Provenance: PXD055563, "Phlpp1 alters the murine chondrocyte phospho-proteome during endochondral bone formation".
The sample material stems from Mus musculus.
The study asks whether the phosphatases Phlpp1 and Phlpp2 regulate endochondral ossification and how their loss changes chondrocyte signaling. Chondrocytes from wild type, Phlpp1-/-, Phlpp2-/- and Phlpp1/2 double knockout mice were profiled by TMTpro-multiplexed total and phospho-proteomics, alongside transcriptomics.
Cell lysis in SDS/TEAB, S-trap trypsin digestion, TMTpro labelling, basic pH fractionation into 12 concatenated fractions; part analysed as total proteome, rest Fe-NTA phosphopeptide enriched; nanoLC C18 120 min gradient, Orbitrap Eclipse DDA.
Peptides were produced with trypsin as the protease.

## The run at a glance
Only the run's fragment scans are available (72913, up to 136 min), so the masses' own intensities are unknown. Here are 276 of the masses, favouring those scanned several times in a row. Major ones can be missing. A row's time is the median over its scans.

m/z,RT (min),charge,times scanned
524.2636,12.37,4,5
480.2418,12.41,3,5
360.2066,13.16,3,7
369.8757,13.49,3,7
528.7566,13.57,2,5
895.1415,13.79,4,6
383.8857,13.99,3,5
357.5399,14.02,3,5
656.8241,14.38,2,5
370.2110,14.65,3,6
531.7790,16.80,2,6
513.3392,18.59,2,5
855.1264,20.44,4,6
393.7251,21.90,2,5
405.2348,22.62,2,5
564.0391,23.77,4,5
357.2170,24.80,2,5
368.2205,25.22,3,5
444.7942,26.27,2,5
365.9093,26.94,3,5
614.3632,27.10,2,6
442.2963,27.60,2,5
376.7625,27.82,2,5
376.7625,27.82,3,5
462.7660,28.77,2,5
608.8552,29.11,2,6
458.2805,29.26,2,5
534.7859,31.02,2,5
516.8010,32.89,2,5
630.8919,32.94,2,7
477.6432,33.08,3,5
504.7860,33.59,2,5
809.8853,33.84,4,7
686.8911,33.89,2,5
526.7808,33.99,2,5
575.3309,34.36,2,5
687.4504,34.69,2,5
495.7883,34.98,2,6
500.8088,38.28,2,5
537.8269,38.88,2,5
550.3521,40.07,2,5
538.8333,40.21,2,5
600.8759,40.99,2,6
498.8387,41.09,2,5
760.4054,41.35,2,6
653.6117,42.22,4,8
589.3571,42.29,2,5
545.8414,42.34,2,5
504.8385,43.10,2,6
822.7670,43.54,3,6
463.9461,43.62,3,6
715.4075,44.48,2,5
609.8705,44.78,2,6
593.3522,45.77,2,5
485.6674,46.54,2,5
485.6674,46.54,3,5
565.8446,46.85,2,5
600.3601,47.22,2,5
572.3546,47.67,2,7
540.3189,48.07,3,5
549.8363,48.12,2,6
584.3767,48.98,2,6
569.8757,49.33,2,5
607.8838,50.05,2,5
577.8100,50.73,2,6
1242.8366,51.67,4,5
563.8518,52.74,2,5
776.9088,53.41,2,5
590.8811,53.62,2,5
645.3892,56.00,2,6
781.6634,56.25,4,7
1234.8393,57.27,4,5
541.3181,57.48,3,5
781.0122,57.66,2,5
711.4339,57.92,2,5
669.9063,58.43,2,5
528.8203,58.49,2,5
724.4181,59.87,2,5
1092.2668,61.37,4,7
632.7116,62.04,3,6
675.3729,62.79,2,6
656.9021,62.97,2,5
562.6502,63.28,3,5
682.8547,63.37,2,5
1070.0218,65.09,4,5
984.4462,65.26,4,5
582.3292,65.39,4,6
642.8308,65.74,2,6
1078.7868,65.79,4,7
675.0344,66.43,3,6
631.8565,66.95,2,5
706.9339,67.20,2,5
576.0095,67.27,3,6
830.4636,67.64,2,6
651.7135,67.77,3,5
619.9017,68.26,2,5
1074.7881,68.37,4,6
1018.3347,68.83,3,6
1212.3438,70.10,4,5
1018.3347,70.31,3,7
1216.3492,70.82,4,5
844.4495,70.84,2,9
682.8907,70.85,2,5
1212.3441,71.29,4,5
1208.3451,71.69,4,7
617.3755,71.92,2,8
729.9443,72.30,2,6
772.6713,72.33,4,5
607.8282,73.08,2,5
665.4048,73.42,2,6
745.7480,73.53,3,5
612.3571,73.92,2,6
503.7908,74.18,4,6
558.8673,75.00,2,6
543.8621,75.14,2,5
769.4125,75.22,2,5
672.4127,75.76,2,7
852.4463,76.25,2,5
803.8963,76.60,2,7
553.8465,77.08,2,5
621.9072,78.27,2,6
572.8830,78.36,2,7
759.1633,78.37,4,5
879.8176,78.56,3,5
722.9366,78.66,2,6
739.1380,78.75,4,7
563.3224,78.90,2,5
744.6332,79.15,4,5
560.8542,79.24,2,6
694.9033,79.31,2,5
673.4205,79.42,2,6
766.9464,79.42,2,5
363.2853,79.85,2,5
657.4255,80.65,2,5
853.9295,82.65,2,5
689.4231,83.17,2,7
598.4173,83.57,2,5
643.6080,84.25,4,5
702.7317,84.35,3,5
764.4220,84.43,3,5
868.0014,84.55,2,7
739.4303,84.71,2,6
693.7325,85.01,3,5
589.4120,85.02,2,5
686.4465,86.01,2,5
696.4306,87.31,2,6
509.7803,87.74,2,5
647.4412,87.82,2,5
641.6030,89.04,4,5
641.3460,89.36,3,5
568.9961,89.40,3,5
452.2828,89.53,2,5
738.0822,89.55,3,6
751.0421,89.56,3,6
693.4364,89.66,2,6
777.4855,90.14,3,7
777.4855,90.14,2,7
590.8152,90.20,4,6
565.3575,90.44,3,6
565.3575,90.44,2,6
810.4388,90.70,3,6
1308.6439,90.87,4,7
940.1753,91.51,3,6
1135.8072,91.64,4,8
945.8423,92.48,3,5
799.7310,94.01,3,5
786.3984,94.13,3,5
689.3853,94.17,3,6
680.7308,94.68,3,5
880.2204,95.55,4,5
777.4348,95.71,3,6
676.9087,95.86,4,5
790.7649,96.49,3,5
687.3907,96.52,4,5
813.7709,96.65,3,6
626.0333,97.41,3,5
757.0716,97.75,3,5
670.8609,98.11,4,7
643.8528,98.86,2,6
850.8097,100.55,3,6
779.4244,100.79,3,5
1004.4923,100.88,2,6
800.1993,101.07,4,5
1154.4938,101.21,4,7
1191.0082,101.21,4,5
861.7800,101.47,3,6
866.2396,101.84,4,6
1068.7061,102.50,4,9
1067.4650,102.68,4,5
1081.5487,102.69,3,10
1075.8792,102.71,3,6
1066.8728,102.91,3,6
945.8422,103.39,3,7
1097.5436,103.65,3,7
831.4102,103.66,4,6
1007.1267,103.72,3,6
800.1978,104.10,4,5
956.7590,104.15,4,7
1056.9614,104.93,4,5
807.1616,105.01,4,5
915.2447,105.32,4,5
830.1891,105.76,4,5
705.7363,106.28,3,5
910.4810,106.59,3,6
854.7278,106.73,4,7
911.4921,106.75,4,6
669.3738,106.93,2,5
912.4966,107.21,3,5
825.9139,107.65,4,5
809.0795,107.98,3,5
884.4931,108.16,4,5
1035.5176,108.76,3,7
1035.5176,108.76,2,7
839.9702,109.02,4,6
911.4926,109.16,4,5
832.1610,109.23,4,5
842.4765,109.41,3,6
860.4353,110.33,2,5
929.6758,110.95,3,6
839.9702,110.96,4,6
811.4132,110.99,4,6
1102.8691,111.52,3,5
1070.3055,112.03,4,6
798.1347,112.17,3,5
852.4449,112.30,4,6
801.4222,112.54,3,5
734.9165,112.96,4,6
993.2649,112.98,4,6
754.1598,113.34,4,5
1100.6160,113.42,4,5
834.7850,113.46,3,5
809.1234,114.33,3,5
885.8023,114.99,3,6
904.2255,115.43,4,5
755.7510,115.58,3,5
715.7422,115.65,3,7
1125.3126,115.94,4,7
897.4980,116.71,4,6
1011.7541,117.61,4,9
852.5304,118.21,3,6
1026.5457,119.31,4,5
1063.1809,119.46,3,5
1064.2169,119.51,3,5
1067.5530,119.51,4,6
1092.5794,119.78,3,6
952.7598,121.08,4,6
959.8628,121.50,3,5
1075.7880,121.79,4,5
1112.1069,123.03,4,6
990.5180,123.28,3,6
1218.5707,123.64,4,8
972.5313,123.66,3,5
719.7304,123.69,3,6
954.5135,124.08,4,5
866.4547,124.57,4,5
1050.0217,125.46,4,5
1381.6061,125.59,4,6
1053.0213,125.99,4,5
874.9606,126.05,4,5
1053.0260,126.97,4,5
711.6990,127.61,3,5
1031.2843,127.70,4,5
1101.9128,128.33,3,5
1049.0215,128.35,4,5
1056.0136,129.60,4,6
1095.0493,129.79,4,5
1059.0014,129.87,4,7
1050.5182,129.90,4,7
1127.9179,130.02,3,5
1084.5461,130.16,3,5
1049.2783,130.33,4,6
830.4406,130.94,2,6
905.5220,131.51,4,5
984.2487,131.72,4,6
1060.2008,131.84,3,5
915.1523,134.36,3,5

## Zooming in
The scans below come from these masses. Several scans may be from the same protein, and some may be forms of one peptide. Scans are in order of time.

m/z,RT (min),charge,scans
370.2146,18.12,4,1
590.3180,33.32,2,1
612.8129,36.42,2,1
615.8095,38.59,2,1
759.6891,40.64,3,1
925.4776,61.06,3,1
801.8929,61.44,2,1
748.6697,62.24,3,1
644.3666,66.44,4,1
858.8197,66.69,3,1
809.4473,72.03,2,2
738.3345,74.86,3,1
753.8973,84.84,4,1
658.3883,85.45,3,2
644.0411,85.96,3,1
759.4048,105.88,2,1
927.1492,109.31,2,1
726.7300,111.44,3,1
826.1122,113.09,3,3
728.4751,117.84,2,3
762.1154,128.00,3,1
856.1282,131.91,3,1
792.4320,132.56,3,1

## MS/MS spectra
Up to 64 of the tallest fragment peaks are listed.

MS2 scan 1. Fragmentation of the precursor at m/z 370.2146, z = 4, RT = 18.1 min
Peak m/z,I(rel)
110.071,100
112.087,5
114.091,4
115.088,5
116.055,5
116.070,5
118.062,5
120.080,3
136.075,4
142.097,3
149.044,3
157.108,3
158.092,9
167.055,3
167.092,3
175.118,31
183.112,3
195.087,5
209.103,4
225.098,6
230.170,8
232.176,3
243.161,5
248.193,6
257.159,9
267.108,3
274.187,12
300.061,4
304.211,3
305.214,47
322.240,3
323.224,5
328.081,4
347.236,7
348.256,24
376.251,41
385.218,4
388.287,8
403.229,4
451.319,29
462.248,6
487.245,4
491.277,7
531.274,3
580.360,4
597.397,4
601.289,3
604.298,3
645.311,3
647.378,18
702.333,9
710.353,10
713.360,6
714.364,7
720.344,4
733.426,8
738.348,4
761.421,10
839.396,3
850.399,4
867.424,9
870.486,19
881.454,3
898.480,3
First choice: [TMTpro]-ADRNHEK[TMTpro]
Estimated confidence: 99%
Close rivals: n/a
Source protein: Polyglutamine-binding protein 1 (Pqbp1, Q91VJ5)
Assigned peaks: 451.32 (y1), 580.36 (y2), 376.25 (b1), 491.28 (b2), 647.38 (b3), 761.42 (b4), 898.48 (b5), 881.45 (b5-NH3), 348.26 (a1), 733.43 (a4), 870.49 (a5), 267.11 (int. HE), 110.07 (imm. H), 112.09 (imm. R-NH3), 305.21 (intact tag)

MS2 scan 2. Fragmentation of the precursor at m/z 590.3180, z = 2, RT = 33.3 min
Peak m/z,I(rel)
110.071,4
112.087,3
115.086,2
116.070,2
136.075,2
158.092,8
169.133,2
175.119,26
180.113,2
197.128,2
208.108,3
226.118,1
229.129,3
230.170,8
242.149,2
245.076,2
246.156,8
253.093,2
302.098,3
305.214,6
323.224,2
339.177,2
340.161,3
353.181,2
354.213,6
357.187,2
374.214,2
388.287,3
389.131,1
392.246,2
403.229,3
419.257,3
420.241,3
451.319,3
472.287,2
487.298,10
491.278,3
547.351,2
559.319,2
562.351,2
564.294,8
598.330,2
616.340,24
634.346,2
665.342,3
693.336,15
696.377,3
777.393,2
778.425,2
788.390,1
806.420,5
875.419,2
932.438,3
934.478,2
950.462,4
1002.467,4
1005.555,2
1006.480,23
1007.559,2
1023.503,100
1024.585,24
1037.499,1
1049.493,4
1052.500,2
First choice: [TMTpro]-SGDELQAR
Estimated confidence: 99%
Close rivals: n/a
Source protein: Ubiquitin carboxyl-terminal hydrolase 36 (Usp36, B1AQJ2)
Assigned peaks: 175.12 (y1), 246.16 (y2), 374.21 (y3), 487.30 (y4), 616.34 (y5), 788.39 (y7), 392.25 (b1), 564.29 (b3), 693.34 (b4), 806.42 (b5), 934.48 (b6), 158.09 (y1-NH3), 229.13 (y2-NH3), 357.19 (y3-NH3), 598.33 (y5-H2O), 665.34 (a4), 778.43 (a5), 302.10 (int. GDE), 112.09 (imm. R-NH3), 305.21 (intact tag)

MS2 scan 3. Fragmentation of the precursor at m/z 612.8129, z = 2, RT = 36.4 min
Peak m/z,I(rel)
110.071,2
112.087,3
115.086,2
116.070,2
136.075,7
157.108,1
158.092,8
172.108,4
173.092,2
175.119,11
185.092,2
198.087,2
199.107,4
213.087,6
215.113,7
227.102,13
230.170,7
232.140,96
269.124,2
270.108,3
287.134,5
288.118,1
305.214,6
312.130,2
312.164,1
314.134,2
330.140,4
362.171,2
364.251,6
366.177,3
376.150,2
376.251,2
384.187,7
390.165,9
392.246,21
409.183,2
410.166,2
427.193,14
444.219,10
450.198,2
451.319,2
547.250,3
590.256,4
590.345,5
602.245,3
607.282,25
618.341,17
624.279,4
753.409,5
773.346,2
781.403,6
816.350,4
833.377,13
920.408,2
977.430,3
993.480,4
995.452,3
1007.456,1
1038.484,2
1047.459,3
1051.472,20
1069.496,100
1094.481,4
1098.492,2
First choice: [TMTpro]-SPEYPDGR
Estimated confidence: 98%
Close rivals: n/a
Source protein: Acetyl-CoA carboxylase 1 (Acaca, Q5SWU9)
Assigned peaks: 175.12 (y1), 232.14 (y2), 444.22 (y4), 607.28 (y5), 833.38 (y7), 392.25 (b1), 618.34 (b3), 781.40 (b4), 993.48 (b6), 157.11 (y1-H2O), 158.09 (y1-NH3), 215.11 (y2-NH3), 330.14 (y3-NH3), 427.19 (y4-NH3), 590.26 (y5-NH3), 816.35 (y7-NH3), 364.25 (a1), 590.35 (a3), 753.41 (a4), 185.09 (int. PD-CO), 199.11 (int. PE-CO), 213.09 (int. PD), 227.10 (int. PE), 270.11 (int. PDG), 376.15 (int. YPD), 390.17 (int. PEY), 602.25 (int. PEYPD), 112.09 (imm. R-NH3), 136.08 (imm. Y), 305.21 (intact tag)

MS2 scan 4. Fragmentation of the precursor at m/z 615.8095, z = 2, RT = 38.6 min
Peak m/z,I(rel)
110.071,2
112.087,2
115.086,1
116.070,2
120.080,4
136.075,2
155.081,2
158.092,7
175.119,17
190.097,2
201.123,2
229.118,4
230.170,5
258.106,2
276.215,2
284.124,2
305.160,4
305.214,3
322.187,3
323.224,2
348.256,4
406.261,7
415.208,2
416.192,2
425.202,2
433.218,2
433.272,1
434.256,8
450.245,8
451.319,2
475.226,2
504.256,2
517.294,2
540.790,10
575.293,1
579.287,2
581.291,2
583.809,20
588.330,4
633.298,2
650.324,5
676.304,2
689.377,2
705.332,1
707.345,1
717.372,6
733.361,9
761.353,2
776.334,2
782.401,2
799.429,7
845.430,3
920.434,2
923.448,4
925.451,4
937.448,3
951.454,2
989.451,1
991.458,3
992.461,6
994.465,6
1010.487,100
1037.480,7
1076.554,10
First choice: [TMTpro]-EM[Oxidation]AEQFR
Estimated confidence: 99%
Close rivals: n/a
Source protein: FAS-associated factor 1 (Faf1, P54731)
Assigned peaks: 175.12 (y1), 322.19 (y2), 450.25 (y3), 579.29 (y4), 650.32 (y5), 434.26 (b1), 581.29 (b2), 158.09 (y1-NH3), 305.16 (y2-NH3), 433.22 (y3-NH3), 633.30 (y5-NH3), 733.36 (y6-CH4SO), 517.29 (b2-CH4SO), 588.33 (b3-CH4SO), 717.37 (b4-CH4SO), 845.43 (b5-CH4SO), 406.26 (a1), 583.81 (precursor-CH4SO++), 112.09 (imm. R-NH3), 120.08 (imm. F), 305.21 (intact tag)

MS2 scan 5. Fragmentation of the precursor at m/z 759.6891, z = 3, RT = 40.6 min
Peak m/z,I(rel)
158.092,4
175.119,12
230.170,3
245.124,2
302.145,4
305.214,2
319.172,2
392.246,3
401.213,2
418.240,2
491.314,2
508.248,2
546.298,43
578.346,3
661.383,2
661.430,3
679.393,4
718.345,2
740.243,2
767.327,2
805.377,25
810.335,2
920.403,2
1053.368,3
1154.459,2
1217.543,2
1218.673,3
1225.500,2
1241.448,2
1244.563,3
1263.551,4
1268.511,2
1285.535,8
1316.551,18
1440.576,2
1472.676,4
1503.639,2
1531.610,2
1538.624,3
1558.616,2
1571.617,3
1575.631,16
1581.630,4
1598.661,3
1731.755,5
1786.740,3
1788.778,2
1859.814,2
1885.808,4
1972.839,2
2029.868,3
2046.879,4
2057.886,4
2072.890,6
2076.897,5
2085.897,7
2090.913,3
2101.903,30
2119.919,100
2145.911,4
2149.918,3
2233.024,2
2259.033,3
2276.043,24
First choice: [TMTpro]-SVSTPSEAGSQDSGDGAVGSR with a sodium ion in place of a proton (+21.982 Da) (unlocalised)
Estimated confidence: 90%
Close rivals: n/a
Source protein: Cytoplasmic dynein 1 intermediate chain 2 (Dync1i2, O88487)
Assigned peaks: 175.12 (y1), 319.17 (y3), 418.24 (y4), 546.30 (y6), 718.35 (y8), 805.38 (y9), 920.40 (y10), 1263.55 (y14), 1598.66 (y17), 1786.74 (y19), 1885.81 (y20), 392.25 (b1), 491.31 (b2), 578.35 (b3), 679.39 (b4), 1472.68 (b12), 1731.76 (b15), 1788.78 (b16), 1859.81 (b17), 158.09 (y1-NH3), 245.12 (y2-NH3), 302.15 (y3-NH3), 401.21 (y4-NH3), 1581.63 (y17-NH3), 661.38 (b4-H2O), 2085.90 (b20-NH3), 305.21 (intact tag)

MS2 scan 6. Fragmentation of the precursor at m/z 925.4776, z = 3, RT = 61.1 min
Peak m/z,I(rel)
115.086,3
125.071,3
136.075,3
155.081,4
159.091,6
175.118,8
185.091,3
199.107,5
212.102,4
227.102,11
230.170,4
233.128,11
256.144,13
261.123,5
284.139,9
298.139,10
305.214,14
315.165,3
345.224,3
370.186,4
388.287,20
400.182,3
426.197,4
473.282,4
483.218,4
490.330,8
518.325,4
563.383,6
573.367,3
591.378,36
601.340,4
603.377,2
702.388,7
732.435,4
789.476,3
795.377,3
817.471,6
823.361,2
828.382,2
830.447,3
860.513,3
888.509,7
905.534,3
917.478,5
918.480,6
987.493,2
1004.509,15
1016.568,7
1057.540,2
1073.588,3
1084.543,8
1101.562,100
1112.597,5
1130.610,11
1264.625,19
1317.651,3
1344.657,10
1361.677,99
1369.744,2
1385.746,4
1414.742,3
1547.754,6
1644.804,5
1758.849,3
First choice: TGK[TMTpro]PEAQGGPWPYPSSQTQQAVR
Estimated confidence: 99%
Close rivals: n/a
Source protein: Disabled homolog 2 (Dab2, P98078)
Assigned peaks: 175.12 (y1), 345.22 (y3), 473.28 (y4), 601.34 (y5), 702.39 (y6), 830.45 (y7), 917.48 (y8), 1004.51 (y9), 1101.56 (y10), 1264.63 (y11), 1361.68 (y12), 1547.75 (y13), 1644.80 (y14), 1758.85 (y16), 591.38 (b3), 817.47 (b5), 888.51 (b6), 1016.57 (b7), 1073.59 (b8), 1130.61 (b9), 1084.54 (y10-NH3), 1344.66 (y12-NH3), 573.37 (b3-H2O), 1112.60 (b9-H2O), 563.38 (a3), 789.48 (a5), 860.51 (a6), 155.08 (int. GP), 185.09 (int. PS), 199.11 (int. PE-CO), 212.10 (int. GGP), 227.10 (int. PE), 233.13 (int. PY-CO), 256.14 (int. PW-CO), 261.12 (int. PY), 284.14 (int. PW), 298.14 (int. PEA), 400.18 (int. PSSQ), 426.20 (int. PEAQ), 483.22 (int. PEAQG), 490.33 (int. GK[TMTpro]), 136.08 (imm. Y), 159.09 (imm. W), 305.21 (intact tag)

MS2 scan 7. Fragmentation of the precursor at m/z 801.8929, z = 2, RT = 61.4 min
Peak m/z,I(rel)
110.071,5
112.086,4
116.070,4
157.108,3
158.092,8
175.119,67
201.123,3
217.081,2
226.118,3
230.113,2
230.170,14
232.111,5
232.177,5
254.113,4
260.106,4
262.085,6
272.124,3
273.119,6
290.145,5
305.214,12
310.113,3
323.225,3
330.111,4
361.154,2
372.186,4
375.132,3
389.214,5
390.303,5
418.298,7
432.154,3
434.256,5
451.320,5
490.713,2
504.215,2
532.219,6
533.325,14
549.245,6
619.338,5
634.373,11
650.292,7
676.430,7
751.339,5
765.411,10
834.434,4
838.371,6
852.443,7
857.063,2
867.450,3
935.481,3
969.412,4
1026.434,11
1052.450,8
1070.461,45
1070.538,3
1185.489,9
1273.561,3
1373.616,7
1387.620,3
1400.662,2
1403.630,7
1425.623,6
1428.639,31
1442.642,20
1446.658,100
First choice: [TMTpro]-LDTMSTTC[Carbamidomethyl]VDR
Estimated confidence: 99%
Close rivals: n/a
Source protein: Nuclear cap-binding protein subunit 1 (Ncbp1, Q3UYV9)
Assigned peaks: 175.12 (y1), 290.15 (y2), 389.21 (y3), 549.25 (y4), 650.29 (y5), 751.34 (y6), 838.37 (y7), 969.41 (y8), 1070.46 (y9), 1185.49 (y10), 418.30 (b1), 533.33 (b2), 634.37 (b3), 765.41 (b4), 852.44 (b5), 157.11 (y1-H2O), 158.09 (y1-NH3), 273.12 (y2-NH3), 372.19 (y3-NH3), 532.22 (y4-NH3), 1052.45 (y9-H2O), 834.43 (b5-H2O), 935.48 (b6-H2O), 390.30 (a1), 217.08 (int. DT), 232.11 (int. C[Carbamidomethyl]V-CO), 260.11 (int. C[Carbamidomethyl]V), 262.09 (int. TC[Carbamidomethyl]), 361.15 (int. TC[Carbamidomethyl]V), 375.13 (int. C[Carbamidomethyl]VD), 112.09 (imm. R-NH3), 305.21 (intact tag)

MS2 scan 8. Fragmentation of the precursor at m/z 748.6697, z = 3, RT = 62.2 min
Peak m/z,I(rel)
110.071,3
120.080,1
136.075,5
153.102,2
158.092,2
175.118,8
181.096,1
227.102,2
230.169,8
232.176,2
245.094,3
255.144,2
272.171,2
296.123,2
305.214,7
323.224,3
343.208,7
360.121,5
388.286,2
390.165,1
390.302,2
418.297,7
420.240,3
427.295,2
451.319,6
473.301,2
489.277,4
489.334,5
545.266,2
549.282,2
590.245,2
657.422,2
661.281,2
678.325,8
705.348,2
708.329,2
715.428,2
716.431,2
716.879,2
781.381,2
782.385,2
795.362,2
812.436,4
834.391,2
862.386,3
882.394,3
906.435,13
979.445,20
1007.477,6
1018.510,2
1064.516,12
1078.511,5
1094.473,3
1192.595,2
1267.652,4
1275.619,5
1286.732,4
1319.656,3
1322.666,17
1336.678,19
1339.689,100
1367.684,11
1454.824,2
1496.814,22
First choice: [TMTpro]-DEELDPM[Oxidation]DPSSYSDAPR
Estimated confidence: 99%
Close rivals: n/a
Source protein: Polyglutamine-binding protein 1 (Pqbp1, Q91VJ5)
Assigned peaks: 175.12 (y1), 272.17 (y2), 343.21 (y3), 545.27 (y5), 708.33 (y6), 795.36 (y7), 882.39 (y8), 979.45 (y9), 1094.47 (y10), 420.24 (b1), 549.28 (b2), 678.33 (b3), 906.44 (b5), 158.09 (y1-NH3), 255.14 (y2-NH3), 360.12 (int. DPM[Oxidation]), 136.08 (imm. Y), 305.21 (intact tag)
Probably mixed in: [TMTpro]-LAPEYEAAATR, 2+, precursor 748.41. Ions: 489.28 (y5), 489.33 (b2), 715.43 (b4), 781.38 (y7), 1007.48 (y9), 1078.51 (y10)

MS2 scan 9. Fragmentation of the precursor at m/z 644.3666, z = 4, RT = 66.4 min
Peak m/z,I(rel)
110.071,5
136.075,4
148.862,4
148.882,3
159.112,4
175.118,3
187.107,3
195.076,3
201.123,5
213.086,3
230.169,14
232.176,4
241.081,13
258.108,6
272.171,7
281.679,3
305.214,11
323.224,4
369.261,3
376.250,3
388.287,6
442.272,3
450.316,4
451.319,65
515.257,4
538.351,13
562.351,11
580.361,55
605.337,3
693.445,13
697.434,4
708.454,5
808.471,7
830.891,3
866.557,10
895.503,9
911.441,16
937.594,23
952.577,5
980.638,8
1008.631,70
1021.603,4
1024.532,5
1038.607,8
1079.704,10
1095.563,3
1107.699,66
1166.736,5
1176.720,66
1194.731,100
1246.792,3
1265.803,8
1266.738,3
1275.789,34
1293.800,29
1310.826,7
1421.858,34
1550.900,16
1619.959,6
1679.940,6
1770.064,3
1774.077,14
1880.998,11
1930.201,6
First choice: [TMTpro]-K[TMTpro]EAAVSVQEESDLEK[TMTpro]
Estimated confidence: 99%
Close rivals: n/a
Source protein: Cytoplasmic dynein 1 intermediate chain 2 (Dync1i2, O88487)
Assigned peaks: 451.32 (y1), 580.36 (y2), 693.45 (y3), 808.47 (y4), 895.50 (y5), 369.26 (b1++), 866.56 (b2), 937.59 (b3), 1008.63 (b4), 1107.70 (b5), 1194.73 (b6), 1293.80 (b7), 1421.86 (b8), 1550.90 (b9), 1679.94 (b10), 562.35 (y2-H2O), 281.68 (y2-H2O++), 1176.72 (b6-H2O), 1275.79 (b7-H2O), 980.64 (a4), 1079.70 (a5), 1166.74 (a6), 1265.80 (a7), 159.11 (int. VS-CO), 187.11 (int. VS), 258.11 (int. QE), 305.21 (intact tag)

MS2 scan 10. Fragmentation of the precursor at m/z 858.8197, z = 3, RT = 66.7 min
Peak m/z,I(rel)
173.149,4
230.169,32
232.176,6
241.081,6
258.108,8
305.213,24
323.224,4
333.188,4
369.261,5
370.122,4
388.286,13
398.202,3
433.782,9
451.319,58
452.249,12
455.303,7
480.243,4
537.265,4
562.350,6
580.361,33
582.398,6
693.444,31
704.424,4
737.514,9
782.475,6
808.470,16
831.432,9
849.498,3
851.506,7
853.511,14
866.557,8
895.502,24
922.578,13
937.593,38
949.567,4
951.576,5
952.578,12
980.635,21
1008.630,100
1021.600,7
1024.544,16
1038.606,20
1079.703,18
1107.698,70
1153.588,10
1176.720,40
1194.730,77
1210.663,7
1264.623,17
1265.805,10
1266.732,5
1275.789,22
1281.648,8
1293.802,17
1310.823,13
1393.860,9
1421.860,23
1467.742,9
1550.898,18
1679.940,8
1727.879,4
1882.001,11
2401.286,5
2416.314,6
Same neutral mass as scan 9, at another charge and at about the same time. Shared peaks include scan 9's b8, b9, b10, y1, y2, y3, y4 and y5.
First choice: [TMTpro]-K[TMTpro]EAAVSVQEESDLEK[TMTpro]
Estimated confidence: 99%
Close rivals: n/a
Source protein: Cytoplasmic dynein 1 intermediate chain 2 (Dync1i2, O88487)
Assigned peaks: 451.32 (y1), 580.36 (y2), 693.44 (y3), 808.47 (y4), 895.50 (y5), 1024.54 (y6), 1153.59 (y7), 1281.65 (y8), 1467.74 (y10), 737.51 (b1), 369.26 (b1++), 866.56 (b2), 433.78 (b2++), 937.59 (b3), 1008.63 (b4), 1107.70 (b5), 1194.73 (b6), 1293.80 (b7), 1421.86 (b8), 1550.90 (b9), 1679.94 (b10), 1882.00 (b12), 562.35 (y2-H2O), 1264.62 (y8-NH3), 1176.72 (b6-H2O), 1275.79 (b7-H2O), 980.64 (a4), 1079.70 (a5), 1265.81 (a7), 1393.86 (a8), 258.11 (int. QE), 305.21 (intact tag)

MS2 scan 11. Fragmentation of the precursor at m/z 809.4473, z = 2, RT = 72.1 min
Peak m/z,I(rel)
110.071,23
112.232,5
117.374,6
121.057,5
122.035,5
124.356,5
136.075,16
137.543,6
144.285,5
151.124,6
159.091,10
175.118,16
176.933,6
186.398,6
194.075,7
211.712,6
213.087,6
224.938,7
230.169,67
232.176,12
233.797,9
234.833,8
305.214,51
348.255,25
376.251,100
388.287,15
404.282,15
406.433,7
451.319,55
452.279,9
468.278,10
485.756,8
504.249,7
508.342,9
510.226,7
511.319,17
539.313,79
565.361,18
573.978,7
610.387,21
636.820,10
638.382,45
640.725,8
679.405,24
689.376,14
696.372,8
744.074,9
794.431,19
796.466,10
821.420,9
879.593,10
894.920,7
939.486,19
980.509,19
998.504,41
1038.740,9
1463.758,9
First choice: [TMTpro]-AYVWDNNK[TMTpro]
Estimated confidence: 99%
Close rivals: n/a
Source protein: Acetyl-CoA carboxylase 1 (Acaca, Q5SWU9)
Assigned peaks: 451.32 (y1), 565.36 (y2), 679.41 (y3), 794.43 (y4), 980.51 (y5), 376.25 (b1), 539.31 (b2), 638.38 (b3), 939.49 (b5), 348.26 (a1), 511.32 (a2), 610.39 (a3), 136.08 (imm. Y), 159.09 (imm. W), 305.21 (intact tag)

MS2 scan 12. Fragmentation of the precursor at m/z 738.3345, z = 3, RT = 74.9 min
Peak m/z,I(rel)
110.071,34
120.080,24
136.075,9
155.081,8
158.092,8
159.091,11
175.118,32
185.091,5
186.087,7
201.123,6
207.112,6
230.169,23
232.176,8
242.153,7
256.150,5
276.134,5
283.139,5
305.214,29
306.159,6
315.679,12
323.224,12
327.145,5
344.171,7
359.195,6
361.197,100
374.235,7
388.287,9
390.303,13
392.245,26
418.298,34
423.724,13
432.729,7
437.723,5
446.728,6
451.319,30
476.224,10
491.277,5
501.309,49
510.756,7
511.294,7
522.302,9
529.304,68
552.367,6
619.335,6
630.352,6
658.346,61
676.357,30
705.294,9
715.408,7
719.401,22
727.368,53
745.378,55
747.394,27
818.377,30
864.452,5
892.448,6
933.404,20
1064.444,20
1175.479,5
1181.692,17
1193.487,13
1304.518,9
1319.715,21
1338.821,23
First choice: [TMTpro]-SHESFQEMDLNDDWR
Estimated confidence: 99%
Close rivals: n/a
Source protein: Peptidyl-prolyl cis-trans isomerase FKBP14 (Fkbp14, P59024)
Assigned peaks: 175.12 (y1), 361.20 (y2), 476.22 (y3), 705.29 (y5), 818.38 (y6), 933.40 (y7), 1064.44 (y8), 1193.49 (y9), 392.25 (b1), 529.30 (b2), 658.35 (b3), 745.38 (b4), 892.45 (b5), 446.73 (b5++), 510.76 (b6++), 158.09 (y1-NH3), 344.17 (y2-NH3), 1175.48 (y9-H2O), 1304.52 (y10-NH3), 511.29 (b2-H2O), 256.15 (b2-H2O++), 727.37 (b4-H2O), 437.72 (b5-H2O++), 501.31 (a2), 630.35 (a3), 864.45 (a5), 276.13 (int. FQ), 110.07 (imm. H), 120.08 (imm. F), 159.09 (imm. W), 305.21 (intact tag)

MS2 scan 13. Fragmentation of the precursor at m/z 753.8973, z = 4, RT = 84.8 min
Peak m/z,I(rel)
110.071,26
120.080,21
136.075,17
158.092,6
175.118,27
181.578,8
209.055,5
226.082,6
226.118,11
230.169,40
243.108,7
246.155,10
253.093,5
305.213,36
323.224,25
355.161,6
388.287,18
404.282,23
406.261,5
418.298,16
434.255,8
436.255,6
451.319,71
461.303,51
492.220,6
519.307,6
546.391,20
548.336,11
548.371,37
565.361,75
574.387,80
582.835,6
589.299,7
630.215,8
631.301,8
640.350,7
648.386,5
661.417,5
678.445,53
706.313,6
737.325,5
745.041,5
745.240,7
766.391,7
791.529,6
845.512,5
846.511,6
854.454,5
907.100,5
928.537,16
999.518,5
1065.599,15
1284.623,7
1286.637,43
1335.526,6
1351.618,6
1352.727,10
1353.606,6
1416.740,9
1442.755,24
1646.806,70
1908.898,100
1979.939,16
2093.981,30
First choice: [TMTpro]-VGIPQEHVDHDDFDANQLLNK[TMTpro]
Estimated confidence: 99%
Close rivals: n/a
Source protein: Disabled homolog 2 (Dab2, P98078)
Assigned peaks: 451.32 (y1), 565.36 (y2), 678.45 (y3), 791.53 (y4), 404.28 (b1), 461.30 (b2), 574.39 (b3), 928.54 (b6), 1065.60 (b7), 582.84 (b8++), 640.35 (b9++), 1416.74 (b10), 766.39 (b11++), 1646.81 (b12), 1908.90 (b14), 1979.94 (b15), 2093.98 (b16), 548.34 (y2-NH3), 661.42 (y3-NH3), 546.39 (a3), 226.12 (int. PQ), 243.11 (int. NQ), 253.09 (int. DH), 355.16 (int. PQE), 492.22 (int. PQEH), 706.31 (int. PQEHVD), 110.07 (imm. H), 120.08 (imm. F), 305.21 (intact tag)

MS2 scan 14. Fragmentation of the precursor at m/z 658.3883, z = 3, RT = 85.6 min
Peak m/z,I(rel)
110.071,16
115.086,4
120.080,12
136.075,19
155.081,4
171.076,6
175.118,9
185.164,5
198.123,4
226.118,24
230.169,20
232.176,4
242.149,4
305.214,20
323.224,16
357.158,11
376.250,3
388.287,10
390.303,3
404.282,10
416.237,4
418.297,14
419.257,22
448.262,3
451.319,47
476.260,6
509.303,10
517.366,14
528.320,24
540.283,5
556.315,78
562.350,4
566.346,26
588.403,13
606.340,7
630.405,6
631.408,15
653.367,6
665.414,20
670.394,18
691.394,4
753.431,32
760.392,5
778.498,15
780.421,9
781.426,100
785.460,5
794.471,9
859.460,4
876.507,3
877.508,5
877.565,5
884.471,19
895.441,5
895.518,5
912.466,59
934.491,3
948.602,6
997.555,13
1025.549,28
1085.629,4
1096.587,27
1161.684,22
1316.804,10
First choice: [TMTpro]-NHPQMIAVLVDK[TMTpro]
Estimated confidence: 99%
Close rivals: n/a
Source protein: Nuclear cap-binding protein subunit 1 (Ncbp1, Q3UYV9)
Assigned peaks: 451.32 (y1), 566.35 (y2), 665.41 (y3), 778.50 (y4), 877.57 (y5), 948.60 (y6), 419.26 (b1), 556.32 (b2), 653.37 (b3), 781.43 (b4), 912.47 (b5), 1025.55 (b6), 1096.59 (b7), 895.44 (b5-NH3), 540.28 (b7-NH3++), 528.32 (a2), 753.43 (a4), 884.47 (a5), 997.56 (a6), 198.12 (int. PQ-CO), 226.12 (int. PQ), 357.16 (int. PQM), 110.07 (imm. H), 305.21 (intact tag)

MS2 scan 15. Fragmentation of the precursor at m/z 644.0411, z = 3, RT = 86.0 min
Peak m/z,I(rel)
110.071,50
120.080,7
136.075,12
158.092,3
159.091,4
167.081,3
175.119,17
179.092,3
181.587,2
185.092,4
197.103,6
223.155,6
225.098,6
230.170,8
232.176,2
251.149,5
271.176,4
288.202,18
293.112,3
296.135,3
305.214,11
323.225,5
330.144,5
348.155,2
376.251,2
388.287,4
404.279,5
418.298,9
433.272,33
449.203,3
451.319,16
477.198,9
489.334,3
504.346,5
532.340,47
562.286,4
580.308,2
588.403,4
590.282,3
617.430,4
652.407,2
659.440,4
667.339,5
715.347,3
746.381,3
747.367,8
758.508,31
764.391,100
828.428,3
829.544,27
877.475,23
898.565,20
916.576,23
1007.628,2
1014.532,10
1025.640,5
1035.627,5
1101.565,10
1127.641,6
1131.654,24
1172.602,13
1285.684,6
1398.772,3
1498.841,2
First choice: [TMTpro]-QVLIASHLPSYELR
Estimated confidence: 99%
Close rivals: n/a
Source protein: Acetyl-CoA carboxylase 1 (Acaca, Q5SWU9) (or a close relative)
Assigned peaks: 175.12 (y1), 288.20 (y2), 580.31 (y4), 667.34 (y5), 764.39 (y6), 877.48 (y7), 1014.53 (y8), 1101.57 (y9), 1172.60 (y10), 1285.68 (y11), 1398.77 (y12), 433.27 (b1), 532.34 (b2), 758.51 (b4), 829.54 (b5), 916.58 (b6), 158.09 (y1-NH3), 271.18 (y2-NH3), 746.38 (y6-H2O), 747.37 (y6-NH3), 898.57 (b6-H2O), 1035.63 (b7-H2O), 504.35 (a2), 617.43 (a3), 167.08 (int. PS-H2O), 185.09 (int. PS), 197.10 (int. SH-CO), 223.16 (int. HL-CO), 225.10 (int. SH), 251.15 (int. HL), 293.11 (int. YE), 296.14 (int. ASH), 330.14 (int. PSY-H2O), 348.16 (int. PSY), 477.20 (int. PSYE), 590.28 (int. PSYEL), 110.07 (imm. H), 136.08 (imm. Y), 305.21 (intact tag)

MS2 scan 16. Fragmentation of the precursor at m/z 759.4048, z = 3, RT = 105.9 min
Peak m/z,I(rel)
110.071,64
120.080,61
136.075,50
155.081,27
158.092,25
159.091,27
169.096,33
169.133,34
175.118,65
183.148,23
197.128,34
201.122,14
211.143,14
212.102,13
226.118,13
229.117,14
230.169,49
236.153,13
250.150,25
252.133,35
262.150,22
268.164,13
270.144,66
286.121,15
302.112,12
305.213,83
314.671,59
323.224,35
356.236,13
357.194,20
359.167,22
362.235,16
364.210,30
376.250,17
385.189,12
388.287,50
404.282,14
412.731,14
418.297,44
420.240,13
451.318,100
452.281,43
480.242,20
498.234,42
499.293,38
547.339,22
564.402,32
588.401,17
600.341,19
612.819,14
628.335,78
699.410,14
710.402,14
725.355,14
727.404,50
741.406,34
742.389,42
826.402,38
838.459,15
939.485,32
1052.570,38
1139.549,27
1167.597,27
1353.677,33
First choice: [TMTpro]-GHEVPVWDILTSNYVSR
Estimated confidence: 99%
Close rivals: n/a
Source protein: Epiplakin (Eppk1, Q8R0W0)
Assigned peaks: 175.12 (y1), 262.15 (y2), 725.36 (y6), 826.40 (y7), 939.49 (y8), 1052.57 (y9), 1167.60 (y10), 1353.68 (y11), 362.24 (b1), 499.29 (b2), 250.15 (b2++), 628.34 (b3), 314.67 (b3++), 727.40 (b4), 364.21 (b4++), 412.73 (b5++), 612.82 (b8++), 158.09 (y1-NH3), 600.34 (a3), 699.41 (a4), 498.23 (int. PVWD), 110.07 (imm. H), 136.08 (imm. Y), 159.09 (imm. W), 305.21 (intact tag)

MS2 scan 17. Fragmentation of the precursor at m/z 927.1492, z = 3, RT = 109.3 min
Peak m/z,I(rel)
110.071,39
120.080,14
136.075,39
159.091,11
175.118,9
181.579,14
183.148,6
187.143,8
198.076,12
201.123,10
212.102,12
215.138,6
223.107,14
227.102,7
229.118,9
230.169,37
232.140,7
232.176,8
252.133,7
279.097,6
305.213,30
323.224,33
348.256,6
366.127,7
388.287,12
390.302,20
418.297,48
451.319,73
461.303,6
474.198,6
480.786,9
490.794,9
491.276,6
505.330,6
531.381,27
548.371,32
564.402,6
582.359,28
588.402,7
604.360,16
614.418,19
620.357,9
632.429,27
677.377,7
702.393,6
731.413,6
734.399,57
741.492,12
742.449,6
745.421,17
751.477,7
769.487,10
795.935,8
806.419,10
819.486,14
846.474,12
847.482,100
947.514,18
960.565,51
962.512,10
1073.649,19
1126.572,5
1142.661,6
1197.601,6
First choice: [TMTpro]-LSDGGLLLSYDGSSYTTYMK[TMTpro]
Estimated confidence: 99%
Close rivals: n/a
Source protein: Acetyl-CoA carboxylase 1 (Acaca, Q5SWU9)
Assigned peaks: 451.32 (y1), 582.36 (y2), 745.42 (y3), 846.47 (y4), 947.51 (y5), 1197.60 (y7), 418.30 (b1), 505.33 (b2), 620.36 (b3), 677.38 (b4), 734.40 (b5), 847.48 (b6), 960.57 (b7), 1073.65 (b8), 1142.66 (b9-H2O), 390.30 (a1), 819.49 (a6), 201.12 (int. LS), 279.10 (int. YD), 366.13 (int. SYD), 136.08 (imm. Y), 305.21 (intact tag)

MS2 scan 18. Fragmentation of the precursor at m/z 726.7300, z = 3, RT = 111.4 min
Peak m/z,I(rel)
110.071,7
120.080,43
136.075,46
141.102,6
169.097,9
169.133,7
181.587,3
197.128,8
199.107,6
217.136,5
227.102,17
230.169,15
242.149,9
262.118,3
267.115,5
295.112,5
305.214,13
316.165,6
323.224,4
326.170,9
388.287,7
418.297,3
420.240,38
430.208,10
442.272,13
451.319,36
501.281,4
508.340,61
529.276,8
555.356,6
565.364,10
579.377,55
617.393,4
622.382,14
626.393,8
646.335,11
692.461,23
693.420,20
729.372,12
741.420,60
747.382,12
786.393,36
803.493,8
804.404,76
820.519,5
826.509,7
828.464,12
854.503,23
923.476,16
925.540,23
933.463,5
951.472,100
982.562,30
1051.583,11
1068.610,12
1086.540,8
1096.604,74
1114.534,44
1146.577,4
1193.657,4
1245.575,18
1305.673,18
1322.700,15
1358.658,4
First choice: [TMTpro]-DPETGFYMLQLAGK[TMTpro]
Estimated confidence: 99%
Close rivals: n/a
Source protein: Epiplakin (Eppk1, Q8R0W0)
Assigned peaks: 451.32 (y1), 508.34 (y2), 579.38 (y3), 692.46 (y4), 820.52 (y5), 420.24 (b1), 646.34 (b3), 747.38 (b4), 804.40 (b5), 951.47 (b6), 1114.53 (b7), 1245.58 (b8), 1358.66 (b9), 803.49 (y5-NH3), 729.37 (b4-H2O), 786.39 (b5-H2O), 933.46 (b6-H2O), 923.48 (a6), 1086.54 (a7), 199.11 (int. PE-CO), 227.10 (int. PE), 242.15 (int. LQ), 267.12 (int. YM-CO), 295.11 (int. YM), 120.08 (imm. F), 136.08 (imm. Y), 305.21 (intact tag)

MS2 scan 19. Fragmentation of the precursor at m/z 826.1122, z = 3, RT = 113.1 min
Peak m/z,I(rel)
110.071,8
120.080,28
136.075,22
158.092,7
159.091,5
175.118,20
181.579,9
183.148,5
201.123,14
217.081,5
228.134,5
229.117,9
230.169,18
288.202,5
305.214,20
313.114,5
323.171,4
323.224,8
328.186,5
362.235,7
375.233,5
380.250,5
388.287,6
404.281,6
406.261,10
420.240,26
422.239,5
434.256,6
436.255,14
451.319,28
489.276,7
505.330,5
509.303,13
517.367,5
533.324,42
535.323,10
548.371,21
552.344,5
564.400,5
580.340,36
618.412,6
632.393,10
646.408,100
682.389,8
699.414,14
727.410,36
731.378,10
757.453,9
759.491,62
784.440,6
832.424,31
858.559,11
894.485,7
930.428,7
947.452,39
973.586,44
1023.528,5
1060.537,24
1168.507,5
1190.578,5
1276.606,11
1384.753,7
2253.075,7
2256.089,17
First choice: [TMTpro]-DILLVDLNSEIDTNQNSLR
Estimated confidence: 99%
Close rivals: n/a
Source protein: Disabled homolog 2 (Dab2, P98078)
Assigned peaks: 175.12 (y1), 288.20 (y2), 375.23 (y3), 489.28 (y4), 731.38 (y6), 832.42 (y7), 947.45 (y8), 1060.54 (y9), 1276.61 (y11), 420.24 (b1), 533.32 (b2), 646.41 (b3), 759.49 (b4), 858.56 (b5), 973.59 (b6), 158.09 (y1-NH3), 930.43 (y8-NH3), 505.33 (a2), 618.41 (a3), 201.12 (int. SL), 217.08 (int. SE), 228.13 (int. LN), 229.12 (int. DL), 328.19 (int. LVD), 305.21 (intact tag)

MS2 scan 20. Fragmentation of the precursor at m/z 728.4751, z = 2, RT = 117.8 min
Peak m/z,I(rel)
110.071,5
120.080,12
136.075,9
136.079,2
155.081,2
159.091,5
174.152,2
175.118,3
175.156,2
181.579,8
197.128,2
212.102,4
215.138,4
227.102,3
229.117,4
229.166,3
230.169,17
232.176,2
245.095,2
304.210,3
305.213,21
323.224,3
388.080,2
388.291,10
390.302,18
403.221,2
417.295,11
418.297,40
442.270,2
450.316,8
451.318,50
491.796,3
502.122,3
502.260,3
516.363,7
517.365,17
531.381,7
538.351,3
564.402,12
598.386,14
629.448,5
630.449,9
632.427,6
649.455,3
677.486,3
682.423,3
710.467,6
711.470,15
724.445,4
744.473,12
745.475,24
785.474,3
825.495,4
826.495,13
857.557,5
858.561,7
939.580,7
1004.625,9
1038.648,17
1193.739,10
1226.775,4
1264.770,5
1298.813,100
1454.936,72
First choice: [TMTpro]-IVLDFLK[TMTpro]
Estimated confidence: 99%
Close rivals: n/a
Source protein: Prolactin-7C1 (Prl7c1, Q9CRB5)
Assigned peaks: 451.32 (y1), 564.40 (y2), 711.47 (y3), 826.50 (y4), 939.58 (y5), 1038.65 (y6), 418.30 (b1), 517.37 (b2), 630.45 (b3), 745.48 (b4), 390.30 (a1), 120.08 (imm. F), 305.21 (intact tag)

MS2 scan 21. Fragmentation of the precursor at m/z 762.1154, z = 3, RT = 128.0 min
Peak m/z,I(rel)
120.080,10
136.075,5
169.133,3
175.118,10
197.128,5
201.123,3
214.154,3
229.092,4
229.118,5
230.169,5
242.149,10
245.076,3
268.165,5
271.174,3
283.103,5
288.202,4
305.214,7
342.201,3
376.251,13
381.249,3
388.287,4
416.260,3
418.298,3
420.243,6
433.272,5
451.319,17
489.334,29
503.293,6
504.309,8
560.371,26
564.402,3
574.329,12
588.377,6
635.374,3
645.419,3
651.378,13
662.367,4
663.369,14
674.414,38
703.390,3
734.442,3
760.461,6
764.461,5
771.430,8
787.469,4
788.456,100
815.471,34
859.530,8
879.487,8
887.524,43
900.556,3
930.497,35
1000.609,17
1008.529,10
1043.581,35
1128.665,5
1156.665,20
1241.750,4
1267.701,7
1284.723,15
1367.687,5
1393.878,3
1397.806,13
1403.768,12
First choice: [TMTpro]-ALANNVLQLLDIQASQLR
Estimated confidence: 99%
Close rivals: n/a
Source protein: Abl interactor 1 (Abi1, Q8CBW3)
Assigned peaks: 175.12 (y1), 288.20 (y2), 416.26 (y3), 503.29 (y4), 574.33 (y5), 815.47 (y7), 930.50 (y8), 1043.58 (y9), 1156.67 (y10), 1284.72 (y11), 1397.81 (y12), 376.25 (b1), 489.33 (b2), 560.37 (b3), 674.41 (b4), 788.46 (b5), 887.52 (b6), 1000.61 (b7), 1128.67 (b8), 1241.75 (b9), 271.17 (y2-NH3), 1267.70 (y11-NH3), 771.43 (b5-NH3), 760.46 (a5), 859.53 (a6), 201.12 (int. LD-CO), 214.15 (int. LQ-CO), 229.09 (int. NN), 229.12 (int. LD), 242.15 (int. LQ), 342.20 (int. LLD), 305.21 (intact tag)

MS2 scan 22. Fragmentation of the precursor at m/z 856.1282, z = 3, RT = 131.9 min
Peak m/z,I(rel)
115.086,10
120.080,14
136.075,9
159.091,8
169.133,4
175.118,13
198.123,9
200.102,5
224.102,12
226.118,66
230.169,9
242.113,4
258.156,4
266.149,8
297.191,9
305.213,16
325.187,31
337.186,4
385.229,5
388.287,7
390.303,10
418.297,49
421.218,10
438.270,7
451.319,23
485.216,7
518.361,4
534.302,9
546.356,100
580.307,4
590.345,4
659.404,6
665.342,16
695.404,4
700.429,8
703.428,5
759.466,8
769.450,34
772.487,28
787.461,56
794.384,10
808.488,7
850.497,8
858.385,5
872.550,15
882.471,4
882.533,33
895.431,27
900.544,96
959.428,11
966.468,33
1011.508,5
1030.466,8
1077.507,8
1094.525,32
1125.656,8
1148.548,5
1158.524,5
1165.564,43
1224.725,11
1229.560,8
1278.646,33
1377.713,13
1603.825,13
First choice: [TMTpro]-LQPGSLPQVLAQATEMLYM[Oxidation]R
Estimated confidence: 90%
Close rivals: [TMTpro]-LQPGSLPQVLAQATEM[Oxidation]LYMR (5%)
Positional isomers that this scan does not fully resolve.
Source protein: Nuclear cap-binding protein subunit 1 (Ncbp1, Q3UYV9)
Assigned peaks, taking the likeliest candidate: 175.12 (y1), 485.22 (y3), 858.39 (y6), 959.43 (y7), 1030.47 (y8), 1158.52 (y9), 1229.56 (y10), 418.30 (b1), 546.36 (b2), 700.43 (b4), 787.46 (b5), 900.54 (b6), 1125.66 (b8), 1224.73 (b9), 258.16 (y2-CH4SO), 421.22 (y3-CH4SO), 534.30 (y4-CH4SO), 665.34 (y5-CH4SO), 794.38 (y6-CH4SO), 895.43 (y7-CH4SO), 966.47 (y8-CH4SO), 1094.53 (y9-CH4SO), 1165.56 (y10-CH4SO), 1278.65 (y11-CH4SO), 1377.71 (y12-CH4SO), 769.45 (b5-H2O), 882.53 (b6-H2O), 390.30 (a1), 518.36 (a2), 759.47 (a5), 872.55 (a6), 198.12 (int. QP-CO), 200.10 (int. AQ), 224.10 (int. PGS-H2O), 226.12 (int. QP), 242.11 (int. PGS), 325.19 (int. PQV), 438.27 (int. LPQV), 580.31 (int. PGSLPQ), 136.08 (imm. Y), 305.21 (intact tag)

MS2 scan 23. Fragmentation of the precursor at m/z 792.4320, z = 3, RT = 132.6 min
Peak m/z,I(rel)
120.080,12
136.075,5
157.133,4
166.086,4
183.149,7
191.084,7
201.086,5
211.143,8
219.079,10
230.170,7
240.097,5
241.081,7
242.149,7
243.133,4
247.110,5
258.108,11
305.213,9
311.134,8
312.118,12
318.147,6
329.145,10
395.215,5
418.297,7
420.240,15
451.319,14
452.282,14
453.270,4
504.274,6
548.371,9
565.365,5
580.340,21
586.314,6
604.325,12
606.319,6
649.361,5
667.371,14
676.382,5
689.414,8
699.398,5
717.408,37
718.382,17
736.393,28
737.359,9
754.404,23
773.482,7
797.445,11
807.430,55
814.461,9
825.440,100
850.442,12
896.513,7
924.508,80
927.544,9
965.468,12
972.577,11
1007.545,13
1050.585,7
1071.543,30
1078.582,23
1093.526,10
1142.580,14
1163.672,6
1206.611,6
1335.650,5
First choice: [TMTpro]-DPSLPLLELQDIMTSVSGR
Estimated confidence: 99%
Close rivals: n/a
Source protein: Acetyl-CoA carboxylase 1 (Acaca, Q5SWU9)
Assigned peaks: 606.32 (y6), 737.36 (y7), 850.44 (y8), 965.47 (y9), 1093.53 (y10), 1206.61 (y11), 1335.65 (y12), 420.24 (b1), 604.33 (b3), 717.41 (b4), 814.46 (b5), 927.54 (b6), 586.31 (b3-H2O), 699.40 (b4-H2O), 689.41 (a4), 305.21 (intact tag)

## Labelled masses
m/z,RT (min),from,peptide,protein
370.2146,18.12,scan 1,[TMTpro]-ADRNHEK[TMTpro],Pqbp1
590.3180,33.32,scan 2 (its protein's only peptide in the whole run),[TMTpro]-SGDELQAR,Usp36 (rests on one peptide)
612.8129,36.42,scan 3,[TMTpro]-SPEYPDGR,Acaca
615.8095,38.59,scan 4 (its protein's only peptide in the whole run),[TMTpro]-EM[Oxidation]AEQFR,Faf1 (rests on one peptide)
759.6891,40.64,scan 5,"[TMTpro]-SVSTPSEAGSQDSGDGAVGSR, carrying a sodium ion in place of a proton (+21.982 Da) at an undetermined site",Dync1i2
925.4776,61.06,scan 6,TGK[TMTpro]PEAQGGPWPYPSSQTQQAVR,Dab2
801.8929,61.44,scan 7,[TMTpro]-LDTMSTTC[Carbamidomethyl]VDR,Ncbp1
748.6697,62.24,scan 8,[TMTpro]-DEELDPM[Oxidation]DPSSYSDAPR,Pqbp1
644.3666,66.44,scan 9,[TMTpro]-K[TMTpro]EAAVSVQEESDLEK[TMTpro],Dync1i2
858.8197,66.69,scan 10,[TMTpro]-K[TMTpro]EAAVSVQEESDLEK[TMTpro],Dync1i2
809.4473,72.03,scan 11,[TMTpro]-AYVWDNNK[TMTpro],Acaca
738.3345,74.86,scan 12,[TMTpro]-SHESFQEMDLNDDWR,Fkbp14
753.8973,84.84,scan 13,[TMTpro]-VGIPQEHVDHDDFDANQLLNK[TMTpro],Dab2
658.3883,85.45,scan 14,[TMTpro]-NHPQMIAVLVDK[TMTpro],Ncbp1
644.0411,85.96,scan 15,[TMTpro]-QVLIASHLPSYELR,Acaca (or a close relative)
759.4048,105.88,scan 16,[TMTpro]-GHEVPVWDILTSNYVSR,Eppk1
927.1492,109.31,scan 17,[TMTpro]-LSDGGLLLSYDGSSYTTYMK[TMTpro],Acaca
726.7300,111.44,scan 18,[TMTpro]-DPETGFYMLQLAGK[TMTpro],Eppk1
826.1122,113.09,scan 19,[TMTpro]-DILLVDLNSEIDTNQNSLR,Dab2
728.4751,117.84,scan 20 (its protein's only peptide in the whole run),[TMTpro]-IVLDFLK[TMTpro],Prl7c1 (rests on one peptide)
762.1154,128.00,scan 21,[TMTpro]-ALANNVLQLLDIQASQLR,Abi1
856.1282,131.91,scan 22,[TMTpro]-LQPGSLPQVLAQATEMLYM[Oxidation]R (site uncertain),Ncbp1
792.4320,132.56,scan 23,[TMTpro]-DPSLPLLELQDIMTSVSGR,Acaca

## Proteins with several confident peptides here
- Scans 1 and 8: 2 peptides of Polyglutamine-binding protein 1 (Pqbp1, Q91VJ5). These scans cover residues 131-137 and 196-212 of its 263 residues.
- Scans 3, 11, 15, 17 and 23: 5 peptides of Acetyl-CoA carboxylase 1 (Acaca, Q5SWU9). These scans cover residues 708-727, 890-908, 1082-1095, 1667-1674 and 2260-2267 of its 2345 residues. 1 of the peptides could also come from a close relative.
- Scans 5, 9 and 10: 2 peptides of Cytoplasmic dynein 1 intermediate chain 2 (Dync1i2, O88487). These scans cover residues 41-55 and 86-106 of its 612 residues.
- Scans 6, 13 and 19: 3 peptides of Disabled homolog 2 (Dab2, P98078). These scans cover residues 233-251, 354-376 and 688-708 of its 766 residues.
- Scans 7, 14 and 22: 3 peptides of Nuclear cap-binding protein subunit 1 (Ncbp1, Q3UYV9). These scans cover residues 382-412 and 596-607 of its 790 residues.
- Scans 16 and 18: 2 peptides of Epiplakin (Eppk1, Q8R0W0). These scans cover residues 2415-2428 and 2531-2547 of its 6548 residues.